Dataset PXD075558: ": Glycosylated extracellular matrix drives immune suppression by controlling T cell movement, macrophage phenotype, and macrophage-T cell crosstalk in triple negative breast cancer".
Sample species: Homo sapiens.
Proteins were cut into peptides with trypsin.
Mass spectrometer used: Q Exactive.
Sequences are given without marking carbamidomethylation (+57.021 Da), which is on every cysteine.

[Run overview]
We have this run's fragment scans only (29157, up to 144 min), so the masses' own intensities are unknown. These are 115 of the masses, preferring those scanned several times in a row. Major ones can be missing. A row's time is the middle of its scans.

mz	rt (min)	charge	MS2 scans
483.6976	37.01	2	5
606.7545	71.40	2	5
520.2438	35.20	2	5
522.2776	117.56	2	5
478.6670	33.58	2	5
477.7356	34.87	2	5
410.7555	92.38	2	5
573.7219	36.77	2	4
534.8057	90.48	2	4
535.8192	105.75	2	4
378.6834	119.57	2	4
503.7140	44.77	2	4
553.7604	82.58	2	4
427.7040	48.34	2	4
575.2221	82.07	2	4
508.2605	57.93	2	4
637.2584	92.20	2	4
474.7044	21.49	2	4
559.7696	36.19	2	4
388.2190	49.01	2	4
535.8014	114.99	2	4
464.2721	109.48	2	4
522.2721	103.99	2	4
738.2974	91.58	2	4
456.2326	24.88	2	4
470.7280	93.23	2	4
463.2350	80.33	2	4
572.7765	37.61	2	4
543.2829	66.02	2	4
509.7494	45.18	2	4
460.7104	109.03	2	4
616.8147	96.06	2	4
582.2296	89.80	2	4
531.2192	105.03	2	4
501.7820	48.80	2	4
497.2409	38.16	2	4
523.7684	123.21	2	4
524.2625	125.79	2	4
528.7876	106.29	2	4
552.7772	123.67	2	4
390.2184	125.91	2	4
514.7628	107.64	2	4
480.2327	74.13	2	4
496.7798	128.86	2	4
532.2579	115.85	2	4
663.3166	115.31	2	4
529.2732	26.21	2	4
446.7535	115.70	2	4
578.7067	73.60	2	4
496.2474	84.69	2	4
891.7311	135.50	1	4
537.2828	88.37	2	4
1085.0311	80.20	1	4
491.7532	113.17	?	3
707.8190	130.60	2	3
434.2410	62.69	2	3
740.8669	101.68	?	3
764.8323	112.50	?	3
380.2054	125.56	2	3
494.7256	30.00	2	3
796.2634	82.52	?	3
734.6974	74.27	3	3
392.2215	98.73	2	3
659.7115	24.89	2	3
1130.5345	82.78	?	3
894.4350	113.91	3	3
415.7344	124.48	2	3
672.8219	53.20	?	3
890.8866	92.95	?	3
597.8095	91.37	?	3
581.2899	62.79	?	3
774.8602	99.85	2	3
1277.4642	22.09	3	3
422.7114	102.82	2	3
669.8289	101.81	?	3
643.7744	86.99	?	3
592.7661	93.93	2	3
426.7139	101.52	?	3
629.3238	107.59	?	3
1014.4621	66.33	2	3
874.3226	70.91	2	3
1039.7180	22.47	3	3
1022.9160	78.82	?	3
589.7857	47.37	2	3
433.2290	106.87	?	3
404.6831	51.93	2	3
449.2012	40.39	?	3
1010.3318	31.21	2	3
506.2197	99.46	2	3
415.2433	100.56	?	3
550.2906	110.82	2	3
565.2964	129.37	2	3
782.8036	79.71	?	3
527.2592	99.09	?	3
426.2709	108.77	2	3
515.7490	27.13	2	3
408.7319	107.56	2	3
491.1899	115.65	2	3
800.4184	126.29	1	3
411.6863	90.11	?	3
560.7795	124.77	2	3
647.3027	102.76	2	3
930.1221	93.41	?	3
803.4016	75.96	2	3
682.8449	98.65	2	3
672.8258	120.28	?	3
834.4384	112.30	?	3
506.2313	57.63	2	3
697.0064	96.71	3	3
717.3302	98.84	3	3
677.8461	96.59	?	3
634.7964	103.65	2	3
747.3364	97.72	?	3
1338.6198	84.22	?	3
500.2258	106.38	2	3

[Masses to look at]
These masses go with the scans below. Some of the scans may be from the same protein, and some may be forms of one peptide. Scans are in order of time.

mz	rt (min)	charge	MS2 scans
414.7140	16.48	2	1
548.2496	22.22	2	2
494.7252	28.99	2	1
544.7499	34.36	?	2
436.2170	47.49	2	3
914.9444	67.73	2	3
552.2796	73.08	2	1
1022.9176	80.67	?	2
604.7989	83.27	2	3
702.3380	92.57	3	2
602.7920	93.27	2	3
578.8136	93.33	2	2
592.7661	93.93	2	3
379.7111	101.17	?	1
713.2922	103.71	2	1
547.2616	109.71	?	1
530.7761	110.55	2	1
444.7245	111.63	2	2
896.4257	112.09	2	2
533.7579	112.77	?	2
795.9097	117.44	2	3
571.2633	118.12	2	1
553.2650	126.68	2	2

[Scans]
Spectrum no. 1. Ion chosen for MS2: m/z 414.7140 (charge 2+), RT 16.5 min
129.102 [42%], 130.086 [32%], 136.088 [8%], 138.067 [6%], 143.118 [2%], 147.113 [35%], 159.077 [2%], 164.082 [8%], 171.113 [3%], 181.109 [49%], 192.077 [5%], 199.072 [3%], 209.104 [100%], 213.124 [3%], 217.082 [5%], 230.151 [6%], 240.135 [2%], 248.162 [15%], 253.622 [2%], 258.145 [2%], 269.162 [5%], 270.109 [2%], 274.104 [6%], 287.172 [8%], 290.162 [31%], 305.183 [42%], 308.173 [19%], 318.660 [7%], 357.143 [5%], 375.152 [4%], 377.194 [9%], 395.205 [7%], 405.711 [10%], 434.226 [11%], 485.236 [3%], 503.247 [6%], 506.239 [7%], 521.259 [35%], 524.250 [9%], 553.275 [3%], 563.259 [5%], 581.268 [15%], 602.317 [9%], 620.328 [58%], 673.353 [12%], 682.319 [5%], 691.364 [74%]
Peaks accounted for: 147.113: y1+ +K, 248.162: y2+ +T, 305.183: y3+ +G, 434.226: y4+ +E, 521.259: y5+ +S, 620.328: y6+ +V, 691.364: y7+ +A, 209.104: b2+ +HA, 308.173: b3+ +V, 395.205: b4+ +S, 524.250: b5+ +E, 581.268: b6+ +G, 682.319: b7+ +T, 129.102: y1-H2O+, 130.086: y1-NH3+, 230.151: y2-H2O+, 287.172: y3-H2O+, 503.247: y5-H2O+, 602.317: y6-H2O+, 673.353: y7-H2O+, 290.162: b3-H2O+, 377.194: b4-H2O+, 506.239: b5-H2O+, 253.622: b5-H2O++, 563.259: b6-H2O+, 181.109: a2+, 553.275: a6+, 405.711: prec-H2O++, 143.118: internal AV-CO, 159.077: internal GT, 171.113: internal AV, 199.072: internal SE-H2O, 217.082: internal SE, 240.135: internal AVS-H2O, 258.145: internal AVS, 274.104: internal SEG, 375.152: internal SEGT
Candidate: HAVSEGTK - 0.99

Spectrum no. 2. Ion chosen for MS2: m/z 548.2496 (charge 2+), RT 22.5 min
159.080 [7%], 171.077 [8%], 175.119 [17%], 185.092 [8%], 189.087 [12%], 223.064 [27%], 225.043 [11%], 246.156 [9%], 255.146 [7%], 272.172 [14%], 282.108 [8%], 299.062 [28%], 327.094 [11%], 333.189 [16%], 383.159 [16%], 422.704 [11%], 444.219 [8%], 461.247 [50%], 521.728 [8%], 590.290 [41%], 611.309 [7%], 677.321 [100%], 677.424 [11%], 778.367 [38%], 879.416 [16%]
Peaks accounted for: 175.119: y1+ +R, 246.156: y2+ +A, 333.189: y3+ +S, 461.247: y4+ +Q, 590.290: y5+ +E, 677.321: y6+ +S, 778.367: y7+ +T, 879.416: y8+ +T, 444.219: y4-NH3+, 189.087: a2+
Candidate: ESTTSEQSAR - 0.99

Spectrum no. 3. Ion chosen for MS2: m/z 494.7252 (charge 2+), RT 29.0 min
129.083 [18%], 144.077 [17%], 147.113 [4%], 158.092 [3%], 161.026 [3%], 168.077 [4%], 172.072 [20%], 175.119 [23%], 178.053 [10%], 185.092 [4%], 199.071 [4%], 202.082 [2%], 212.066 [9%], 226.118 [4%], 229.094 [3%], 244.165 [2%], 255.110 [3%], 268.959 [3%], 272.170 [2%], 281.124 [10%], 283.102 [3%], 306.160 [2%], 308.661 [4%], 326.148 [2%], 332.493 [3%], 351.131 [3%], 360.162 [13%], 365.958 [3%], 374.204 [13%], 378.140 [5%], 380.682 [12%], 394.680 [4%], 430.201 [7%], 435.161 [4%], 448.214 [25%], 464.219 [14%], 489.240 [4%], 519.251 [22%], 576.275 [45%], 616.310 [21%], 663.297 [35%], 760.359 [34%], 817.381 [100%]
Peaks accounted for: 175.119: y1+ +R, 448.214: y4+ +SGE, 519.251: y5+ +A, 576.275: y6+ +G, 663.297: y7+ +S, 760.359: y8+ +P, 380.682: y8++, 817.381: y9+ +G, 172.072: b1+ +(carb)-Q, 229.094: b2+ +G, 326.148: b3+ +P, 158.092: y1-NH3+, 430.201: y4-H2O+, 212.066: b2-NH3+, 144.077: a1+, 185.092: internal PS
Candidate: (carb)-QGPSGASGER - 0.85

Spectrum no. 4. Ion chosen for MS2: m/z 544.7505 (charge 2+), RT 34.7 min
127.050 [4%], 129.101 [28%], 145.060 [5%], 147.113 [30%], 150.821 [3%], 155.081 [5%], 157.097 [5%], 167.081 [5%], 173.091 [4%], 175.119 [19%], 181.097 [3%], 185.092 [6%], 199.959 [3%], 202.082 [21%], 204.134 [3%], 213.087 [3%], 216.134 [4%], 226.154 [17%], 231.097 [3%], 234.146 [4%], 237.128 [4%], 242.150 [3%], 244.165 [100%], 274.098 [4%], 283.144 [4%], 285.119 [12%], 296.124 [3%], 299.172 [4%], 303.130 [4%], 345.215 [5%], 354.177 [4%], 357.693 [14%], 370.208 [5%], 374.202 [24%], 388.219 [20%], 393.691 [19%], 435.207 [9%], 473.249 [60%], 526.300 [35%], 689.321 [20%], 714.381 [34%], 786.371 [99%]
Peaks accounted for: 175.119: y1+ +R, 473.249: y5+, 237.128: y5++, 689.321: y7+ +SE, 786.371: y8+ +P, 393.691: y8++, 202.082: b2+ +NS, 303.130: b3+ +T, 435.207: y9-H2O++, 285.119: b3-H2O+, 127.050: internal GS-H2O, 145.060: internal GS, 155.081: internal PG, 157.097: internal PS-CO, 167.081: internal PS-H2O, 185.092: internal PS
Candidate: NSTPSEPGSGR - 0.70

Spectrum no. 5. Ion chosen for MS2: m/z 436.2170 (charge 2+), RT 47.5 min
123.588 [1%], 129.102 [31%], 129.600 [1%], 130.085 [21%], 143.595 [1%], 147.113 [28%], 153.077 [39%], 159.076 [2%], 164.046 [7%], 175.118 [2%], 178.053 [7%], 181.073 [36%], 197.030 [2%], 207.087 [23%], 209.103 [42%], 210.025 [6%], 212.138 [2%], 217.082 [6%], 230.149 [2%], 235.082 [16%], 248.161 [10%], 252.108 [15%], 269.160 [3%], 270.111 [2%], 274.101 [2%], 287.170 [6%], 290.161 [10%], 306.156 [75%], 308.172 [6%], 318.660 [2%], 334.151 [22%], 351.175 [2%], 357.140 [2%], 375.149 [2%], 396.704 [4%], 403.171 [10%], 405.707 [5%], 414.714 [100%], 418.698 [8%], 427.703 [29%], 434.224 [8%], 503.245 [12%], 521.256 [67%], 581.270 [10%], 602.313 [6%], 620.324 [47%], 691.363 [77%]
Against scan 1, the neutral mass is about 43.01 Da heavier. Recurring here: scan 1's y1+, y2+, y4+, y5+, y6+ and y7+. Moved by the same mass: that scan's b2+ to 252.108, b3+ to 351.175.
Peaks accounted for: 147.113: y1+ +K, 248.161: y2+ +T, 434.224: y4+ +EG, 521.256: y5+ +S, 620.324: y6+ +V, 691.363: y7+ +A, 181.073: b1+ +(carb)-H, 252.108: b2+ +A, 351.175: b3+ +V, 129.102: y1-H2O+, 130.085: y1-NH3+, 230.149: y2-H2O+, 287.170: y3-H2O+, 209.103: y4-NH3++, 503.245: y5-H2O+, 602.313: y6-H2O+, 153.077: a1+, 427.703: prec-NH3++, 159.076: internal GT, 217.082: internal SE, 274.101: internal SEG, 375.149: internal SEGT
Candidate: (carb)-HAVSEGTK - 0.90

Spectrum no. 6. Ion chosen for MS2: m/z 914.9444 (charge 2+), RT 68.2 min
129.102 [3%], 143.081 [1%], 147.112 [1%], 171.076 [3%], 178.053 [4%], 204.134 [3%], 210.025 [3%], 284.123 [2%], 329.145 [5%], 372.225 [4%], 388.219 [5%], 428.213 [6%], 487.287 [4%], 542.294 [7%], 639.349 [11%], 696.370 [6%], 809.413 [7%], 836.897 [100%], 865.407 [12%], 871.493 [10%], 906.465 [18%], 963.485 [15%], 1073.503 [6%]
Peaks accounted for: 147.112: y1+ +K, 204.134: y2+ +G, 372.225: y4+ +PA, 542.294: y6+ +P(ox)G, 639.349: y7+ +P, 696.370: y8+ +G, 809.413: y9+ +P(ox), 906.465: y10+ +P, 963.485: y11+ +G, 836.897: y19++, 865.407: y20++ +G, 129.102: a2+, 143.081: internal GP(ox)-CO, 171.076: internal GP(ox), 284.123: internal GP(ox)P(ox)
Candidate: VGP(ox)P(ox)GPSGNAGPP(ox)GPP(ox)GPAGK - 0.30; alternatively VGPP(ox)GP(ox)SGNAGPP(ox)GPP(ox)GPAGK - 0.30

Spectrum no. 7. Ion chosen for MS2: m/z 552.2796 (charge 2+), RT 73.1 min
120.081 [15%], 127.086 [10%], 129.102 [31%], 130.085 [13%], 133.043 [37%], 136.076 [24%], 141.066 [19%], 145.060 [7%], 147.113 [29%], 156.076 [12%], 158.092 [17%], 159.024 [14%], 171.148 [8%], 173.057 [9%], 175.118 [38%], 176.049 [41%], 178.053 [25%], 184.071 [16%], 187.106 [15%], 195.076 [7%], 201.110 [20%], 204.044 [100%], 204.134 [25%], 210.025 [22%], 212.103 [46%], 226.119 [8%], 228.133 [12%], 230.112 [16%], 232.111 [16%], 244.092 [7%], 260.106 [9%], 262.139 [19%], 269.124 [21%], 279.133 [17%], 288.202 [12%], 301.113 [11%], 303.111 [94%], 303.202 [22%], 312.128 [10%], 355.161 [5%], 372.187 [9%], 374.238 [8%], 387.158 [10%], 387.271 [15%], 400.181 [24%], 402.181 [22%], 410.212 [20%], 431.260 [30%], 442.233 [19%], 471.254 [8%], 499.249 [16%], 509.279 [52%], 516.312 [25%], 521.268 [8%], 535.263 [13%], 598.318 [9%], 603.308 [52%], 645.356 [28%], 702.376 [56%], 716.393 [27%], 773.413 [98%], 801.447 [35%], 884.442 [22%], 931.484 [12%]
Peaks accounted for: 147.113: y1+ +K, 204.134: y2+ +G, 303.202: y3+ +V, 374.238: y4+ +A, 431.260: y5+ +G, 603.308: y7+ +GD, 702.376: y8+ +V, 801.447: y9+ +V, 204.044: b1+ +(carb)-C, 303.111: b2+ +V, 402.181: b3+ +V, 129.102: y1-H2O+, 130.085: y1-NH3+, 187.106: y2-NH3+, 176.049: a1+, 228.133: internal GAV, 244.092: internal DGA, 301.113: internal GDGA, 133.043: immonium C(cam)
Candidate: (carb)-CVVVGDGAVGK - 0.90

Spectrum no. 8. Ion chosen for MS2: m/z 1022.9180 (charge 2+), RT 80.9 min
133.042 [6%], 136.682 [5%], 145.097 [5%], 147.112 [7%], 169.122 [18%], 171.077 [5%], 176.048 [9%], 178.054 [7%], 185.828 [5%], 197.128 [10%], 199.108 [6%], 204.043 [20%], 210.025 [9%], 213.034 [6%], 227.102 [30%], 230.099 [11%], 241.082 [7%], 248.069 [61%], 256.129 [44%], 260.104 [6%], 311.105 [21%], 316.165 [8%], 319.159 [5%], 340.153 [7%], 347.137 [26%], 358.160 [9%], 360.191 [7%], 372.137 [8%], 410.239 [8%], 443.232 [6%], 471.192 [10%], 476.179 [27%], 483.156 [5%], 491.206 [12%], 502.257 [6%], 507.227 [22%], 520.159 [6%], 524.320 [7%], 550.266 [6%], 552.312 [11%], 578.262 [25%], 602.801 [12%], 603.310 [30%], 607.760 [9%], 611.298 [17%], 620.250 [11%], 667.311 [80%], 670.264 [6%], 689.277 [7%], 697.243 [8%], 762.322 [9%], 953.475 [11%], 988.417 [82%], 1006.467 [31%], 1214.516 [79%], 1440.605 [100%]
Peaks accounted for: 147.112: y1+ +K, 319.159: y3+ +GD, 491.206: y5+ +GD, 620.250: y6+ +E, 762.322: y8+ +AA, 988.417: y10+ +PE, 1214.516: y12+ +PE, 607.760: y12++, 1440.605: y14+ +PE, 248.069: b2+ +SC, 347.137: b3+ +V, 476.179: b4+ +E, 199.108: internal EP-CO, 227.102: internal EP, 260.104: internal CV, 358.160: internal VEE, 133.042: immonium C(cam)
Candidate: SCVEEPEPEPEAAEGDGDK - 0.99

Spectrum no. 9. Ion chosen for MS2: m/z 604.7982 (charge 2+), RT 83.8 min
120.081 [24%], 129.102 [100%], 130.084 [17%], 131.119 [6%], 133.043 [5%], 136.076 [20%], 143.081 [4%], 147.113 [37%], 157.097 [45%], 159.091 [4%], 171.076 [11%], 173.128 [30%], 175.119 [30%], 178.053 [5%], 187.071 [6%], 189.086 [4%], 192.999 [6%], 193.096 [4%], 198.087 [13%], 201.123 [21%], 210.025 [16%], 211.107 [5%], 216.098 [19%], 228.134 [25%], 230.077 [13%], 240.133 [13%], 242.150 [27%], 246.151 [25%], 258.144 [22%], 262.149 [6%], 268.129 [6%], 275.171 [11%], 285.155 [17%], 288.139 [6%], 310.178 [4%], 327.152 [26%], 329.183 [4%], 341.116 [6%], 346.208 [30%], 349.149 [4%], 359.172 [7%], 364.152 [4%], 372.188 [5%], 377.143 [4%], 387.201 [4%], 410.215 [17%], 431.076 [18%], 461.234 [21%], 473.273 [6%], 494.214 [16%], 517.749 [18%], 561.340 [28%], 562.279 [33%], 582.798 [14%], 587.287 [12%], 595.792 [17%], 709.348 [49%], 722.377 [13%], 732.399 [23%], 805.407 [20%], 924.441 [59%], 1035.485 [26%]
Peaks accounted for: 147.113: y1+ +K, 275.171: y2+ +Q, 346.208: y3+ +A, 461.234: y4+ +D, 562.279: y5+ +T, 709.348: y6+ +F, 924.441: y8+ +SQ, 157.097: b1+ +(carb)-I, 285.155: b2+ +Q, 372.188: b3+ +S, 130.084: y1-NH3+, 258.144: y2-NH3+, 329.183: y3-NH3+, 517.749: y9-H2O++, 268.129: b2-NH3+, 129.102: a1+, 595.792: prec-H2O++, 187.071: internal DA, 198.087: internal QS-H2O, 216.098: internal QS, 364.152: internal FTD, 120.081: immonium F
Candidate: (carb)-IQSQFTDAQK - 0.90

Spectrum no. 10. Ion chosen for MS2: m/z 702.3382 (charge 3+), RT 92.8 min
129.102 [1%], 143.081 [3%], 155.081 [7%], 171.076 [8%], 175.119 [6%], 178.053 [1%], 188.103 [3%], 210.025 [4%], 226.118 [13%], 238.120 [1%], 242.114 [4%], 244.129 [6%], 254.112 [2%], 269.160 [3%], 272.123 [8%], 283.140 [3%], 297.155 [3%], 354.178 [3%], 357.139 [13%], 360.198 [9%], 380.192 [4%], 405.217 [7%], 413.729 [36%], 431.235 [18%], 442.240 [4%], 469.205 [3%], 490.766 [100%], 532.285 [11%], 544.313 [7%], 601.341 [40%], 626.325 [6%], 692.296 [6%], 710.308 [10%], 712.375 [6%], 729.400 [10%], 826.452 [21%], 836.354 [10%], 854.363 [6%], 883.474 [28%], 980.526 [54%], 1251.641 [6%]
Peaks accounted for: 175.119: y1+ +R, 360.198: y3+ +GQ, 431.235: y4+ +A, 601.341: y6+ +GI, 729.400: y7+ +Q, 826.452: y8+ +P, 413.729: y8++, 883.474: y9+ +G, 442.240: y9++, 980.526: y10+ +P, 490.766: y10++, 1251.641: y13+ +P(ox)GT, 626.325: y13++, 854.363: b11+, 712.375: y7-NH3+, 405.217: y8-NH3++, 532.285: y11-H2O++, 836.354: b11-H2O+, 143.081: internal P(ox)G-CO, 155.081: internal GP, 171.076: internal P(ox)G, 226.118: internal PQ, 242.114: internal P(ox)GA, 254.112: internal P(ox)GT-H2O, 272.123: internal P(ox)GT, 283.140: internal GPQ, 297.155: internal PAGA, 357.139: internal P(ox)GAD, 380.192: internal PGPQ
Candidate: GSP(ox)GADGPAGAP(ox)GTPGPQGIAGQR - 0.20; alternatively GSPGADGP(ox)AGAP(ox)GTPGPQGIAGQR - 0.05

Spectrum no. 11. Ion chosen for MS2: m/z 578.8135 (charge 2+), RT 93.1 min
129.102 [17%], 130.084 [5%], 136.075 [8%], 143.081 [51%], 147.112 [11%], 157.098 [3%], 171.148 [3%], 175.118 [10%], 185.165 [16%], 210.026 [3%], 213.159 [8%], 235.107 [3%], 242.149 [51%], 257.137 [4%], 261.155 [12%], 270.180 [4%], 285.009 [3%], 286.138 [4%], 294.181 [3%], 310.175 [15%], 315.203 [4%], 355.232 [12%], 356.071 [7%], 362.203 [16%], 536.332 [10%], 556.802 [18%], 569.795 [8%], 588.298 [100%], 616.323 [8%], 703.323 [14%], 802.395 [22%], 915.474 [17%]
Peaks accounted for: 147.112: y1+ +K, 261.155: y2+ +N, 362.203: y3+ +T, 588.298: y5+ +PE, 703.323: y6+ +D, 802.395: y7+ +V, 915.474: y8+ +I, 143.081: b1+ +(carb)-V, 242.149: b2+ +V, 355.232: b3+ +I, 129.102: y1-H2O+, 130.084: y1-NH3+, 286.138: y5-NH3++, 185.165: internal VI-CO, 213.159: internal VI
Candidate: (carb)-VVIVDPETNK - 0.85

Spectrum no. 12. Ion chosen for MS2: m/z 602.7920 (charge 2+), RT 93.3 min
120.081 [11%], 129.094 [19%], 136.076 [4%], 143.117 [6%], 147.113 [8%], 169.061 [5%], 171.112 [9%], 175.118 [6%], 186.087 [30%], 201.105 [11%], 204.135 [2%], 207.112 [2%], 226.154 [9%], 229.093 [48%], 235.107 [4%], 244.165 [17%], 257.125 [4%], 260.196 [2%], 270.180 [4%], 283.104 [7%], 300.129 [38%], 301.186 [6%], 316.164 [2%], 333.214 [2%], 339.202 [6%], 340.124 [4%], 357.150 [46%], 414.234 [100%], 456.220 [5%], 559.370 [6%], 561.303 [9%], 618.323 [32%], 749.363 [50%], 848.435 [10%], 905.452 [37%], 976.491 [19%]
Peaks accounted for: 147.113: y1+ +K, 244.165: y2+ +P, 301.186: y3+ +G, 414.234: y4+ +P(ox), 561.303: y5+ +F, 618.323: y6+ +G, 749.363: y7+ +M, 848.435: y8+ +V, 905.452: y9+ +G, 976.491: y10+ +A, 229.093: b2+ +(carb)-GQ, 300.129: b3+ +A, 357.150: b4+ +G, 456.220: b5+ +V, 226.154: y2-H2O+, 283.104: b3-NH3+, 340.124: b4-NH3+, 257.125: internal QAG, 120.081: immonium F
Candidate: (carb)-GQAGVMGFP(ox)GPK - 0.90

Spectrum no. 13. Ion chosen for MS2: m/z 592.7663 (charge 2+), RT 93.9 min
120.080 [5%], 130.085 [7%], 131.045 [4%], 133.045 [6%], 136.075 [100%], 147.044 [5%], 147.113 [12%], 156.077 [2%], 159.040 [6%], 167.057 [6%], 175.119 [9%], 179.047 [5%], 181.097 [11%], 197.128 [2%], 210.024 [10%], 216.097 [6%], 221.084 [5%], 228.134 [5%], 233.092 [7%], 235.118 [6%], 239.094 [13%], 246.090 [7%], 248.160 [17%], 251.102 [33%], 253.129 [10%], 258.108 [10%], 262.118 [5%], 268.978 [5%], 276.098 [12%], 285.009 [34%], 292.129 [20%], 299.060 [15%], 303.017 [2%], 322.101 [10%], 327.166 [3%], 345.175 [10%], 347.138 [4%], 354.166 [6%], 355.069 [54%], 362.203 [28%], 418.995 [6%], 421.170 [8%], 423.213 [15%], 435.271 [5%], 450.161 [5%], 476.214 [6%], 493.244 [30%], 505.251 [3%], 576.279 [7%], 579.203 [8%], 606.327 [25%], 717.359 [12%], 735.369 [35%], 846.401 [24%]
Peaks accounted for: 147.113: y1+ +K, 248.160: y2+ +T, 362.203: y3+ +N, 493.244: y4+ +M, 606.327: y5+ +L, 735.369: y6+ +E, 159.040: b1+ +(carb)-D, 322.101: b2+ +Y, 450.161: b3+ +Q, 579.203: b4+ +E, 130.085: y1-NH3+, 345.175: y3-NH3+, 476.214: y4-NH3+, 717.359: y6-H2O+, 846.401: y7-NH3+, 423.213: y7-H2O++, 131.045: a1+, 216.097: internal NT, 246.090: internal MN, 258.108: internal QE, 292.129: internal YQ, 347.138: internal MNT, 421.170: internal YQE, 136.075: immonium Y
Candidate: (carb)-DYQELMNTK - 0.90

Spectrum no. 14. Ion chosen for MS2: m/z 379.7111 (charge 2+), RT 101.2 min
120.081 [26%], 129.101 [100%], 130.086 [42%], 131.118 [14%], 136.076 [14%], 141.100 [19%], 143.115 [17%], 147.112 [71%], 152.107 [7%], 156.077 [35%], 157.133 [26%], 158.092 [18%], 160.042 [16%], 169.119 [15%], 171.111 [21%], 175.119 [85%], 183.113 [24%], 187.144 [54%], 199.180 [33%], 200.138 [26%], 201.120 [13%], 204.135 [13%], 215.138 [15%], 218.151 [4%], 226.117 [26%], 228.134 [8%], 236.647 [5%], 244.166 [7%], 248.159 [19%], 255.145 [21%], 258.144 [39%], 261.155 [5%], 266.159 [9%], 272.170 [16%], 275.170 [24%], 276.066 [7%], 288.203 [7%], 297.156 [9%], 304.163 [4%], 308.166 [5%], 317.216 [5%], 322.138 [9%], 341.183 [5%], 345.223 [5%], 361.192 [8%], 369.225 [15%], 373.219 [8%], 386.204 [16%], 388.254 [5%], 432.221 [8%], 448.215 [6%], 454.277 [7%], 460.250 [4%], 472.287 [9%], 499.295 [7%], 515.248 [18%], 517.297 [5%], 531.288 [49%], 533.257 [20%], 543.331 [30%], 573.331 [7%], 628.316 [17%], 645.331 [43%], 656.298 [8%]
Peaks accounted for: 175.119: y1+ +R, 272.170: y2+ +P, 373.219: y3+ +T, 460.250: y4+ +S, 531.288: y5+ +A, 228.134: b2+ +NL, 386.204: b4+ +AS, 158.092: y1-NH3+, 255.145: y2-NH3+, 200.138: a2+
Candidate: NLASTPR - 0.95

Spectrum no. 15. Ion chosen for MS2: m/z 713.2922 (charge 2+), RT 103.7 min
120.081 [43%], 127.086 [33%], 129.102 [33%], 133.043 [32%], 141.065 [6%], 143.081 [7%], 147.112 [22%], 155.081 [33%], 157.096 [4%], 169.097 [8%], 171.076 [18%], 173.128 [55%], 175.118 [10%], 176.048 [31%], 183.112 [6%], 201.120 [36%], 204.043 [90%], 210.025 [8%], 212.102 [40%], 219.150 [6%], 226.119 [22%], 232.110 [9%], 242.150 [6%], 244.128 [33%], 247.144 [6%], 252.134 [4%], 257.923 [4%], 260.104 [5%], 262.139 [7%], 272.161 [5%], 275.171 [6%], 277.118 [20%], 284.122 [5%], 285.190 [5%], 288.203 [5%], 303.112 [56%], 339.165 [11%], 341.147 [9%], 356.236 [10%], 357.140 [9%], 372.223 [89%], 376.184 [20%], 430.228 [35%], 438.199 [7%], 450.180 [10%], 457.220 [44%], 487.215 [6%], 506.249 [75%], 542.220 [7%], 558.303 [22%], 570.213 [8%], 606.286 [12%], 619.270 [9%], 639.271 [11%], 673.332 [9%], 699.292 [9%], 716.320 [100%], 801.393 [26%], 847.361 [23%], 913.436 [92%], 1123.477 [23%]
Peaks accounted for: 147.112: y1+ +K, 262.139: y2+ +D, 376.184: y3+ +N, 619.270: y5+ +NE, 716.320: y6+ +P, 847.361: y7+ +M, 1123.477: y9+ +FE, 204.043: b1+ +(carb)-C, 303.112: b2+ +V, 450.180: b3+ +F, 129.102: y1-H2O+, 244.128: y2-H2O+, 487.215: y4-H2O+, 699.292: y6-NH3+, 176.048: a1+, 341.147: internal PNE, 570.213: internal PNEND, 120.081: immonium F, 133.043: immonium C(cam)
Candidate: (carb)-CVFEMPNENDK - 0.90

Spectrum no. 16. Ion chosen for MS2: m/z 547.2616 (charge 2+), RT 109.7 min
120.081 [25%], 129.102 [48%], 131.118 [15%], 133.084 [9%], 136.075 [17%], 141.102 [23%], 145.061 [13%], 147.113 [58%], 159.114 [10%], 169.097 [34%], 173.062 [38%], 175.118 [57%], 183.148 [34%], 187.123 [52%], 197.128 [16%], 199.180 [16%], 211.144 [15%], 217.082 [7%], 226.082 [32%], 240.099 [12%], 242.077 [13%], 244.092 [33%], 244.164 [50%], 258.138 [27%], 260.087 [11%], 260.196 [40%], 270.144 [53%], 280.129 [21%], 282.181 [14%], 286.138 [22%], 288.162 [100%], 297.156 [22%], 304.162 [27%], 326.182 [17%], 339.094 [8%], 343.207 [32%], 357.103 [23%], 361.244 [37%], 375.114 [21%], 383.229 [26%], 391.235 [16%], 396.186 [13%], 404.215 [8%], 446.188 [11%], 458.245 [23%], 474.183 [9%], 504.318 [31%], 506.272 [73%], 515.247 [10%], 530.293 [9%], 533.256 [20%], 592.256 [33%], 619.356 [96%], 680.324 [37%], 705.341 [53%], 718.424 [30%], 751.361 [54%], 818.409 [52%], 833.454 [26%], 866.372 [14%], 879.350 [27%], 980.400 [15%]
Peaks accounted for: 147.113: y1+ +K, 404.215: y3+ +QE, 533.256: y4+ +E, 680.324: y5+ +F, 751.361: y6+ +A, 244.092: b2+ +EN, 129.102: y1-H2O+, 515.247: y4-H2O+, 226.082: b2-H2O+, 396.186: b4-H2O+, 120.081: immonium F
Candidate: ENVAFEQEK - 0.95
Probable co-eluting peptide: DGSDVIYPAR, charge 2, m/z 546.77; its peaks: 175.118: y1+, 260.087: b3+, 343.207: y3+, 375.114: b4+, 474.183: b5+, 506.272: y4+, 619.356: y5+, 718.424: y6+, 833.454: y7+

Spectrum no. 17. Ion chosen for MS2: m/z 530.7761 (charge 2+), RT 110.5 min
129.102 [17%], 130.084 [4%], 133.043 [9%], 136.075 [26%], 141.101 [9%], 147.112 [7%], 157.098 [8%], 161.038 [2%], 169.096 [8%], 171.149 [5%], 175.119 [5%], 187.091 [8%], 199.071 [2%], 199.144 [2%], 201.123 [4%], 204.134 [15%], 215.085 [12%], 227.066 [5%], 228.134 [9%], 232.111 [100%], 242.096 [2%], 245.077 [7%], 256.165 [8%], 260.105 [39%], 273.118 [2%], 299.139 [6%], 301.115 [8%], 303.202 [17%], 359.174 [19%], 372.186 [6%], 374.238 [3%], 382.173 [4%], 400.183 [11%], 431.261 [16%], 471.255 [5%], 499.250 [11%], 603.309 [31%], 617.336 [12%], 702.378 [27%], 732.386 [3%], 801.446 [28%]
Compared with scan 7, the neutral mass is about 43.01 Da lighter. The peaks in common include that scan's y1+, y2+, y3+, y4+, y5+, y7+, y8+ and y9+. Moved by the same mass: that scan's b2+ to 260.105, b3+ to 359.174.
Peaks accounted for: 147.112: y1+ +K, 204.134: y2+ +G, 303.202: y3+ +V, 374.238: y4+ +A, 431.261: y5+ +G, 603.309: y7+ +GD, 702.378: y8+ +V, 801.446: y9+ +V, 260.105: b2+ +CV, 359.174: b3+ +V, 129.102: y1-H2O+, 130.084: y1-NH3+, 242.096: b2-H2O+, 133.043: a1+, 232.111: a2+, 157.098: internal VG, 171.149: internal VV-CO, 199.144: internal VV, 228.134: internal GAV, 256.165: internal VVG, 301.115: internal GDGA
Candidate: CVVVGDGAVGK - 0.99

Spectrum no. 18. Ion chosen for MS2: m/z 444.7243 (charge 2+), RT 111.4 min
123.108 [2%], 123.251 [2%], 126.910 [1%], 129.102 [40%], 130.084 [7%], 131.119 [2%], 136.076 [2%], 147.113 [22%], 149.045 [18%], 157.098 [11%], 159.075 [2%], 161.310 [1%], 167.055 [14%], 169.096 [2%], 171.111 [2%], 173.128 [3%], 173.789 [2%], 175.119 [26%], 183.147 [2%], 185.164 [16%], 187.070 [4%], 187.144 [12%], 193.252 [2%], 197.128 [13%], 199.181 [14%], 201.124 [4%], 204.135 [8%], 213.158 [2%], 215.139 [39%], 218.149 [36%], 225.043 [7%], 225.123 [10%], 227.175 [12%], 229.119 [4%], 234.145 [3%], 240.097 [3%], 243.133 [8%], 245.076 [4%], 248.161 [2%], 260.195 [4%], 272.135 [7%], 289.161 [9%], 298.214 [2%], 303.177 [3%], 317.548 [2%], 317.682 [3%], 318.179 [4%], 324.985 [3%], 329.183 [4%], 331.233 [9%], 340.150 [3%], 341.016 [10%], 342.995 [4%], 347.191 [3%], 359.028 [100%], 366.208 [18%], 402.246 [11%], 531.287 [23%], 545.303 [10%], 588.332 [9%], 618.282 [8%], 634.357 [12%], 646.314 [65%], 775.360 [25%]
Peaks accounted for: 175.119: y1+ +R, 289.161: y2+ +N, 402.246: y3+ +L, 531.287: y4+ +E, 646.314: y5+ +D, 775.360: y6+ +E, 243.133: b2+ +LE, 272.135: y2-NH3+, 225.123: b2-H2O+, 340.150: b3-H2O+, 215.139: a2+
Candidate: LEDELNR - 0.90; alternatively IEDELNR - 0.10

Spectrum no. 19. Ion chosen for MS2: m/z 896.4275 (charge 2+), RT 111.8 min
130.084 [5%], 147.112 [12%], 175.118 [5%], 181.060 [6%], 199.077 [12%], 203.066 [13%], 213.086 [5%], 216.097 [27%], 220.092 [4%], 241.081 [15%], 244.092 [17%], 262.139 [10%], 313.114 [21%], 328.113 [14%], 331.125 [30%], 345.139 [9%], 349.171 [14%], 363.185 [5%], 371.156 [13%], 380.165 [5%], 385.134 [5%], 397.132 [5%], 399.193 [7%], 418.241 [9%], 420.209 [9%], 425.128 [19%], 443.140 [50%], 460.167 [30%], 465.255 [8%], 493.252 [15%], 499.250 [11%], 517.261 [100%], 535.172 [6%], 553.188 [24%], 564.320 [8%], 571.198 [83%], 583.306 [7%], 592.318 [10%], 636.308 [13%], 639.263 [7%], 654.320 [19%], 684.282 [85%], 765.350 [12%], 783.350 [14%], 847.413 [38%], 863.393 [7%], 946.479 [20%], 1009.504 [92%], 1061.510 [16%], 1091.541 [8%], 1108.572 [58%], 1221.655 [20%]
Peaks accounted for: 147.112: y1+ +K, 262.139: y2+ +D, 349.171: y3+ +S, 420.209: y4+ +A, 517.261: y5+ +P, 654.320: y6+ +H, 1009.504: y9+ +LNQ, 1108.572: y10+ +V, 1221.655: y11+ +L, 241.081: b2+ +(pyro)-QE, 328.113: b3+ +S, 443.140: b4+ +D, 571.198: b5+ +Q, 684.282: b6+ +L, 783.350: b7+ +V, 130.084: y1-NH3+, 499.250: y5-H2O+, 636.308: y6-H2O+, 1091.541: y10-NH3+, 425.128: b4-H2O+, 553.188: b5-H2O+, 213.086: a2+, 203.066: internal SD, 216.097: internal DQ-CO, 244.092: internal DQ, 313.114: internal SDQ-H2O, 331.125: internal SDQ, 371.156: internal PASD, 380.165: internal NQH, 460.167: internal ESDQ, 493.252: internal LNQH
Candidate: (pyro)-QESDQLVLNQHPASDK - 0.99

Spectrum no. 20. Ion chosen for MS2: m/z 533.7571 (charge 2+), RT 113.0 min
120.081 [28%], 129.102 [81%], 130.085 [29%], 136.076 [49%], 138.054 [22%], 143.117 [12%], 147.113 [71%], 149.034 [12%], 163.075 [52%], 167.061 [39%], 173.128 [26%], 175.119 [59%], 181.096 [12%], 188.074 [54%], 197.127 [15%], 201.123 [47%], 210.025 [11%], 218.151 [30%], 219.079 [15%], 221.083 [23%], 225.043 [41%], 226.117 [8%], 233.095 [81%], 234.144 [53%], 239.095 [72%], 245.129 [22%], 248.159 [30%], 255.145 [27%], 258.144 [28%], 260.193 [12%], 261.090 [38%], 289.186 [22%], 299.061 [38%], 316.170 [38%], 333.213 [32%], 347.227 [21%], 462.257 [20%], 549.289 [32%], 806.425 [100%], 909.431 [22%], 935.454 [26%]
Peaks accounted for: 147.113: y1+ +K, 248.159: y2+ +T, 347.227: y3+ +V, 462.257: y4+ +D, 549.289: y5+ +S, 806.425: y8+ +SGL, 935.454: y9+ +E, 261.090: b2+ +ME, 129.102: y1-H2O+, 130.085: y1-NH3+, 233.095: a2+, 258.144: internal SGL
Candidate: MESGLSDVTK - 0.99

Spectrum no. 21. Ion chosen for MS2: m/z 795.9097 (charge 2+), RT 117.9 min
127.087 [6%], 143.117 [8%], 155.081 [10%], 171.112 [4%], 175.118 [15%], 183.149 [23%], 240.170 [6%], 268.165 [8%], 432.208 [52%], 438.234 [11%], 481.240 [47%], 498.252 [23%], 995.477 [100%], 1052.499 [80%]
Peaks accounted for: 432.208: y4+, 995.477: y11+, 1052.499: y12+ +G, 171.112: b2+ +GL, 143.117: a2+, 127.087: internal GP-CO, 155.081: internal GP, 268.165: internal GPI
Candidate: GLTGPIGPP(ox)GPAGAP(ox)GDK - 0.35

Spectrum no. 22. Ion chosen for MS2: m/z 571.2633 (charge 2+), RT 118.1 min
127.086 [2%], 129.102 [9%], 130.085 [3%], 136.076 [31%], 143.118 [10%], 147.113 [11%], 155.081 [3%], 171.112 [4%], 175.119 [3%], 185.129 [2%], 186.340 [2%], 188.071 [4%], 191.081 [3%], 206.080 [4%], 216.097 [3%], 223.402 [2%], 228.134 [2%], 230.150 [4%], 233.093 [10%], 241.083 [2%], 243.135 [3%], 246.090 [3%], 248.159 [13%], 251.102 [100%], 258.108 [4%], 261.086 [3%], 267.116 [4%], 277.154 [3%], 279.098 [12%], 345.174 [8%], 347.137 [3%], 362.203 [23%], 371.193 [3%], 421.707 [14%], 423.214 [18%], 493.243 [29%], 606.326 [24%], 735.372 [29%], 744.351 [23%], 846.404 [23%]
Against scan 13, this peptide measures about 43.01 Da lighter. Shared peaks include scan 13's y1+, y2+, y3+, y4+, y5+ and y6+. Shifted by that mass: scan 13's b2+ to 279.098.
Peaks accounted for: 147.113: y1+ +K, 248.159: y2+ +T, 362.203: y3+ +N, 493.243: y4+ +M, 606.326: y5+ +L, 735.372: y6+ +E, 279.098: b2+ +DY, 129.102: y1-H2O+, 130.085: y1-NH3+, 230.150: y2-H2O+, 345.174: y3-NH3+, 846.404: y7-NH3+, 423.214: y7-H2O++, 261.086: b2-H2O+, 251.102: a2+, 216.097: internal NT, 243.135: internal EL, 246.090: internal MN, 258.108: internal QE, 347.137: internal MNT, 371.193: internal QEL, 136.076: immonium Y
Candidate: DYQELMNTK - 0.99

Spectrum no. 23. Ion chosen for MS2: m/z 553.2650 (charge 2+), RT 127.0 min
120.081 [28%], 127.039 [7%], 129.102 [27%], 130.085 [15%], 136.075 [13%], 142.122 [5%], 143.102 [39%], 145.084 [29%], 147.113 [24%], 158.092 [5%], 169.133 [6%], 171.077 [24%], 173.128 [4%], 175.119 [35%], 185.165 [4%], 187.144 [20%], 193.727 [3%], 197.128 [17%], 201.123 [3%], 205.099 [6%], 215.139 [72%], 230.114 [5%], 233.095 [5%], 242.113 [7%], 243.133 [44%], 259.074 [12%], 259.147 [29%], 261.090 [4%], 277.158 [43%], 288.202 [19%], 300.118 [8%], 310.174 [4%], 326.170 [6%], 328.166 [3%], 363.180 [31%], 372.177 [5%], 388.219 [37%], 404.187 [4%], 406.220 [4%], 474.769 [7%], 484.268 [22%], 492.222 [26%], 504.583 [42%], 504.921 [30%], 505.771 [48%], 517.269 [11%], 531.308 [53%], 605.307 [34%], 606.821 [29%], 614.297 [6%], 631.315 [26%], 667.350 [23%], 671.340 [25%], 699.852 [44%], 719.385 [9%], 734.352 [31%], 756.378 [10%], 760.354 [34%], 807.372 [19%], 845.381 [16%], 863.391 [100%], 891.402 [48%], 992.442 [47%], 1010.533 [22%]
Peaks accounted for: 175.119: y1+ +R, 363.180: y3+ +GM, 492.222: y4+ +E, 605.307: y5+ +L, 734.352: y6+ +E, 863.391: y7+ +E, 992.442: y8+ +E, 243.133: b2+ +LE, 372.177: b3+ +E, 614.297: b5+ +EL, 158.092: y1-NH3+, 845.381: y7-H2O+, 215.139: a2+
Candidate: LEEELEGMR - 0.99

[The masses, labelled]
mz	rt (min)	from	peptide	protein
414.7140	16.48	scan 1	HAVSEGTK	H2BC13 (or a close relative)
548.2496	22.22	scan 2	ESTTSEQSAR	ATP5F1C
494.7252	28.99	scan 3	(carb)-QGPSGASGER	COL1A1
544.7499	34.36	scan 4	NSTPSEPGSGR (uncertain)	HDGF, if the peptide is right
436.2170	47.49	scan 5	(carb)-HAVSEGTK	H2BC13 (or a close relative)
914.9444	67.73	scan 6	VGP(ox)P(ox)GPSGNAGPP(ox)GPP(ox)GPAGK (only a guess)	COL1A1, if the peptide is right
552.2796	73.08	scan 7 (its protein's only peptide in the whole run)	(carb)-CVVVGDGAVGK	CDC42 (or a close relative) (rests on one peptide)
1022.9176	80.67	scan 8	SCVEEPEPEPEAAEGDGDK	HDGF
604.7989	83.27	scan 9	(carb)-IQSQFTDAQK	DSP
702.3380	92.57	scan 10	GSP(ox)GADGPAGAP(ox)GTPGPQGIAGQR (only a guess)	COL1A1, if the peptide is right
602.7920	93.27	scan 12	(carb)-GQAGVMGFP(ox)GPK	COL1A1
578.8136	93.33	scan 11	(carb)-VVIVDPETNK	DSP
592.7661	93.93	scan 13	(carb)-DYQELMNTK	KRT1 (or a close relative), a contaminant
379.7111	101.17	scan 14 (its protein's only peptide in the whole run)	NLASTPR	TBC1D7 (rests on one peptide)
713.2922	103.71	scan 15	(carb)-CVFEMPNENDK	VAPA
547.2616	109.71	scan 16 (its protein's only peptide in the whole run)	ENVAFEQEK	LACTB (rests on one peptide)
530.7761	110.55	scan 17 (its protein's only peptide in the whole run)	CVVVGDGAVGK	CDC42 (or a close relative) (rests on one peptide)
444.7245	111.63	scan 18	LEDELNR	DSP (or a close relative)
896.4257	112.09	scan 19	(pyro)-QESDQLVLNQHPASDK	DSP
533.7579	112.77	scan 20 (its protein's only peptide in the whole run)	MESGLSDVTK	THEM6 (rests on one peptide)
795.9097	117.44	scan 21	GLTGPIGPP(ox)GPAGAP(ox)GDK (only a guess)	COL1A1, if the peptide is right
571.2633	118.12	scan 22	DYQELMNTK	KRT1 (or a close relative), a contaminant
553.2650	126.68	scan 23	LEEELEGMR	DSP

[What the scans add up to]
- Scans 3 and 12: 2 peptides of Collagen alpha-1(I) chain (COL1A1, P02452). These scans cover residues 575-586 and 985-994 of its 1464 residues. Scans 6, 10 and 21 may belong here too.
- Scans 9, 11, 18, 19 and 23: 5 peptides of Desmoplakin (DSP, P15924). These scans cover residues 331-346, 608-617, 1594-1602, 1832-1838 and 2466-2475 of its 2871 residues. 1 of the peptides could also come from a close relative.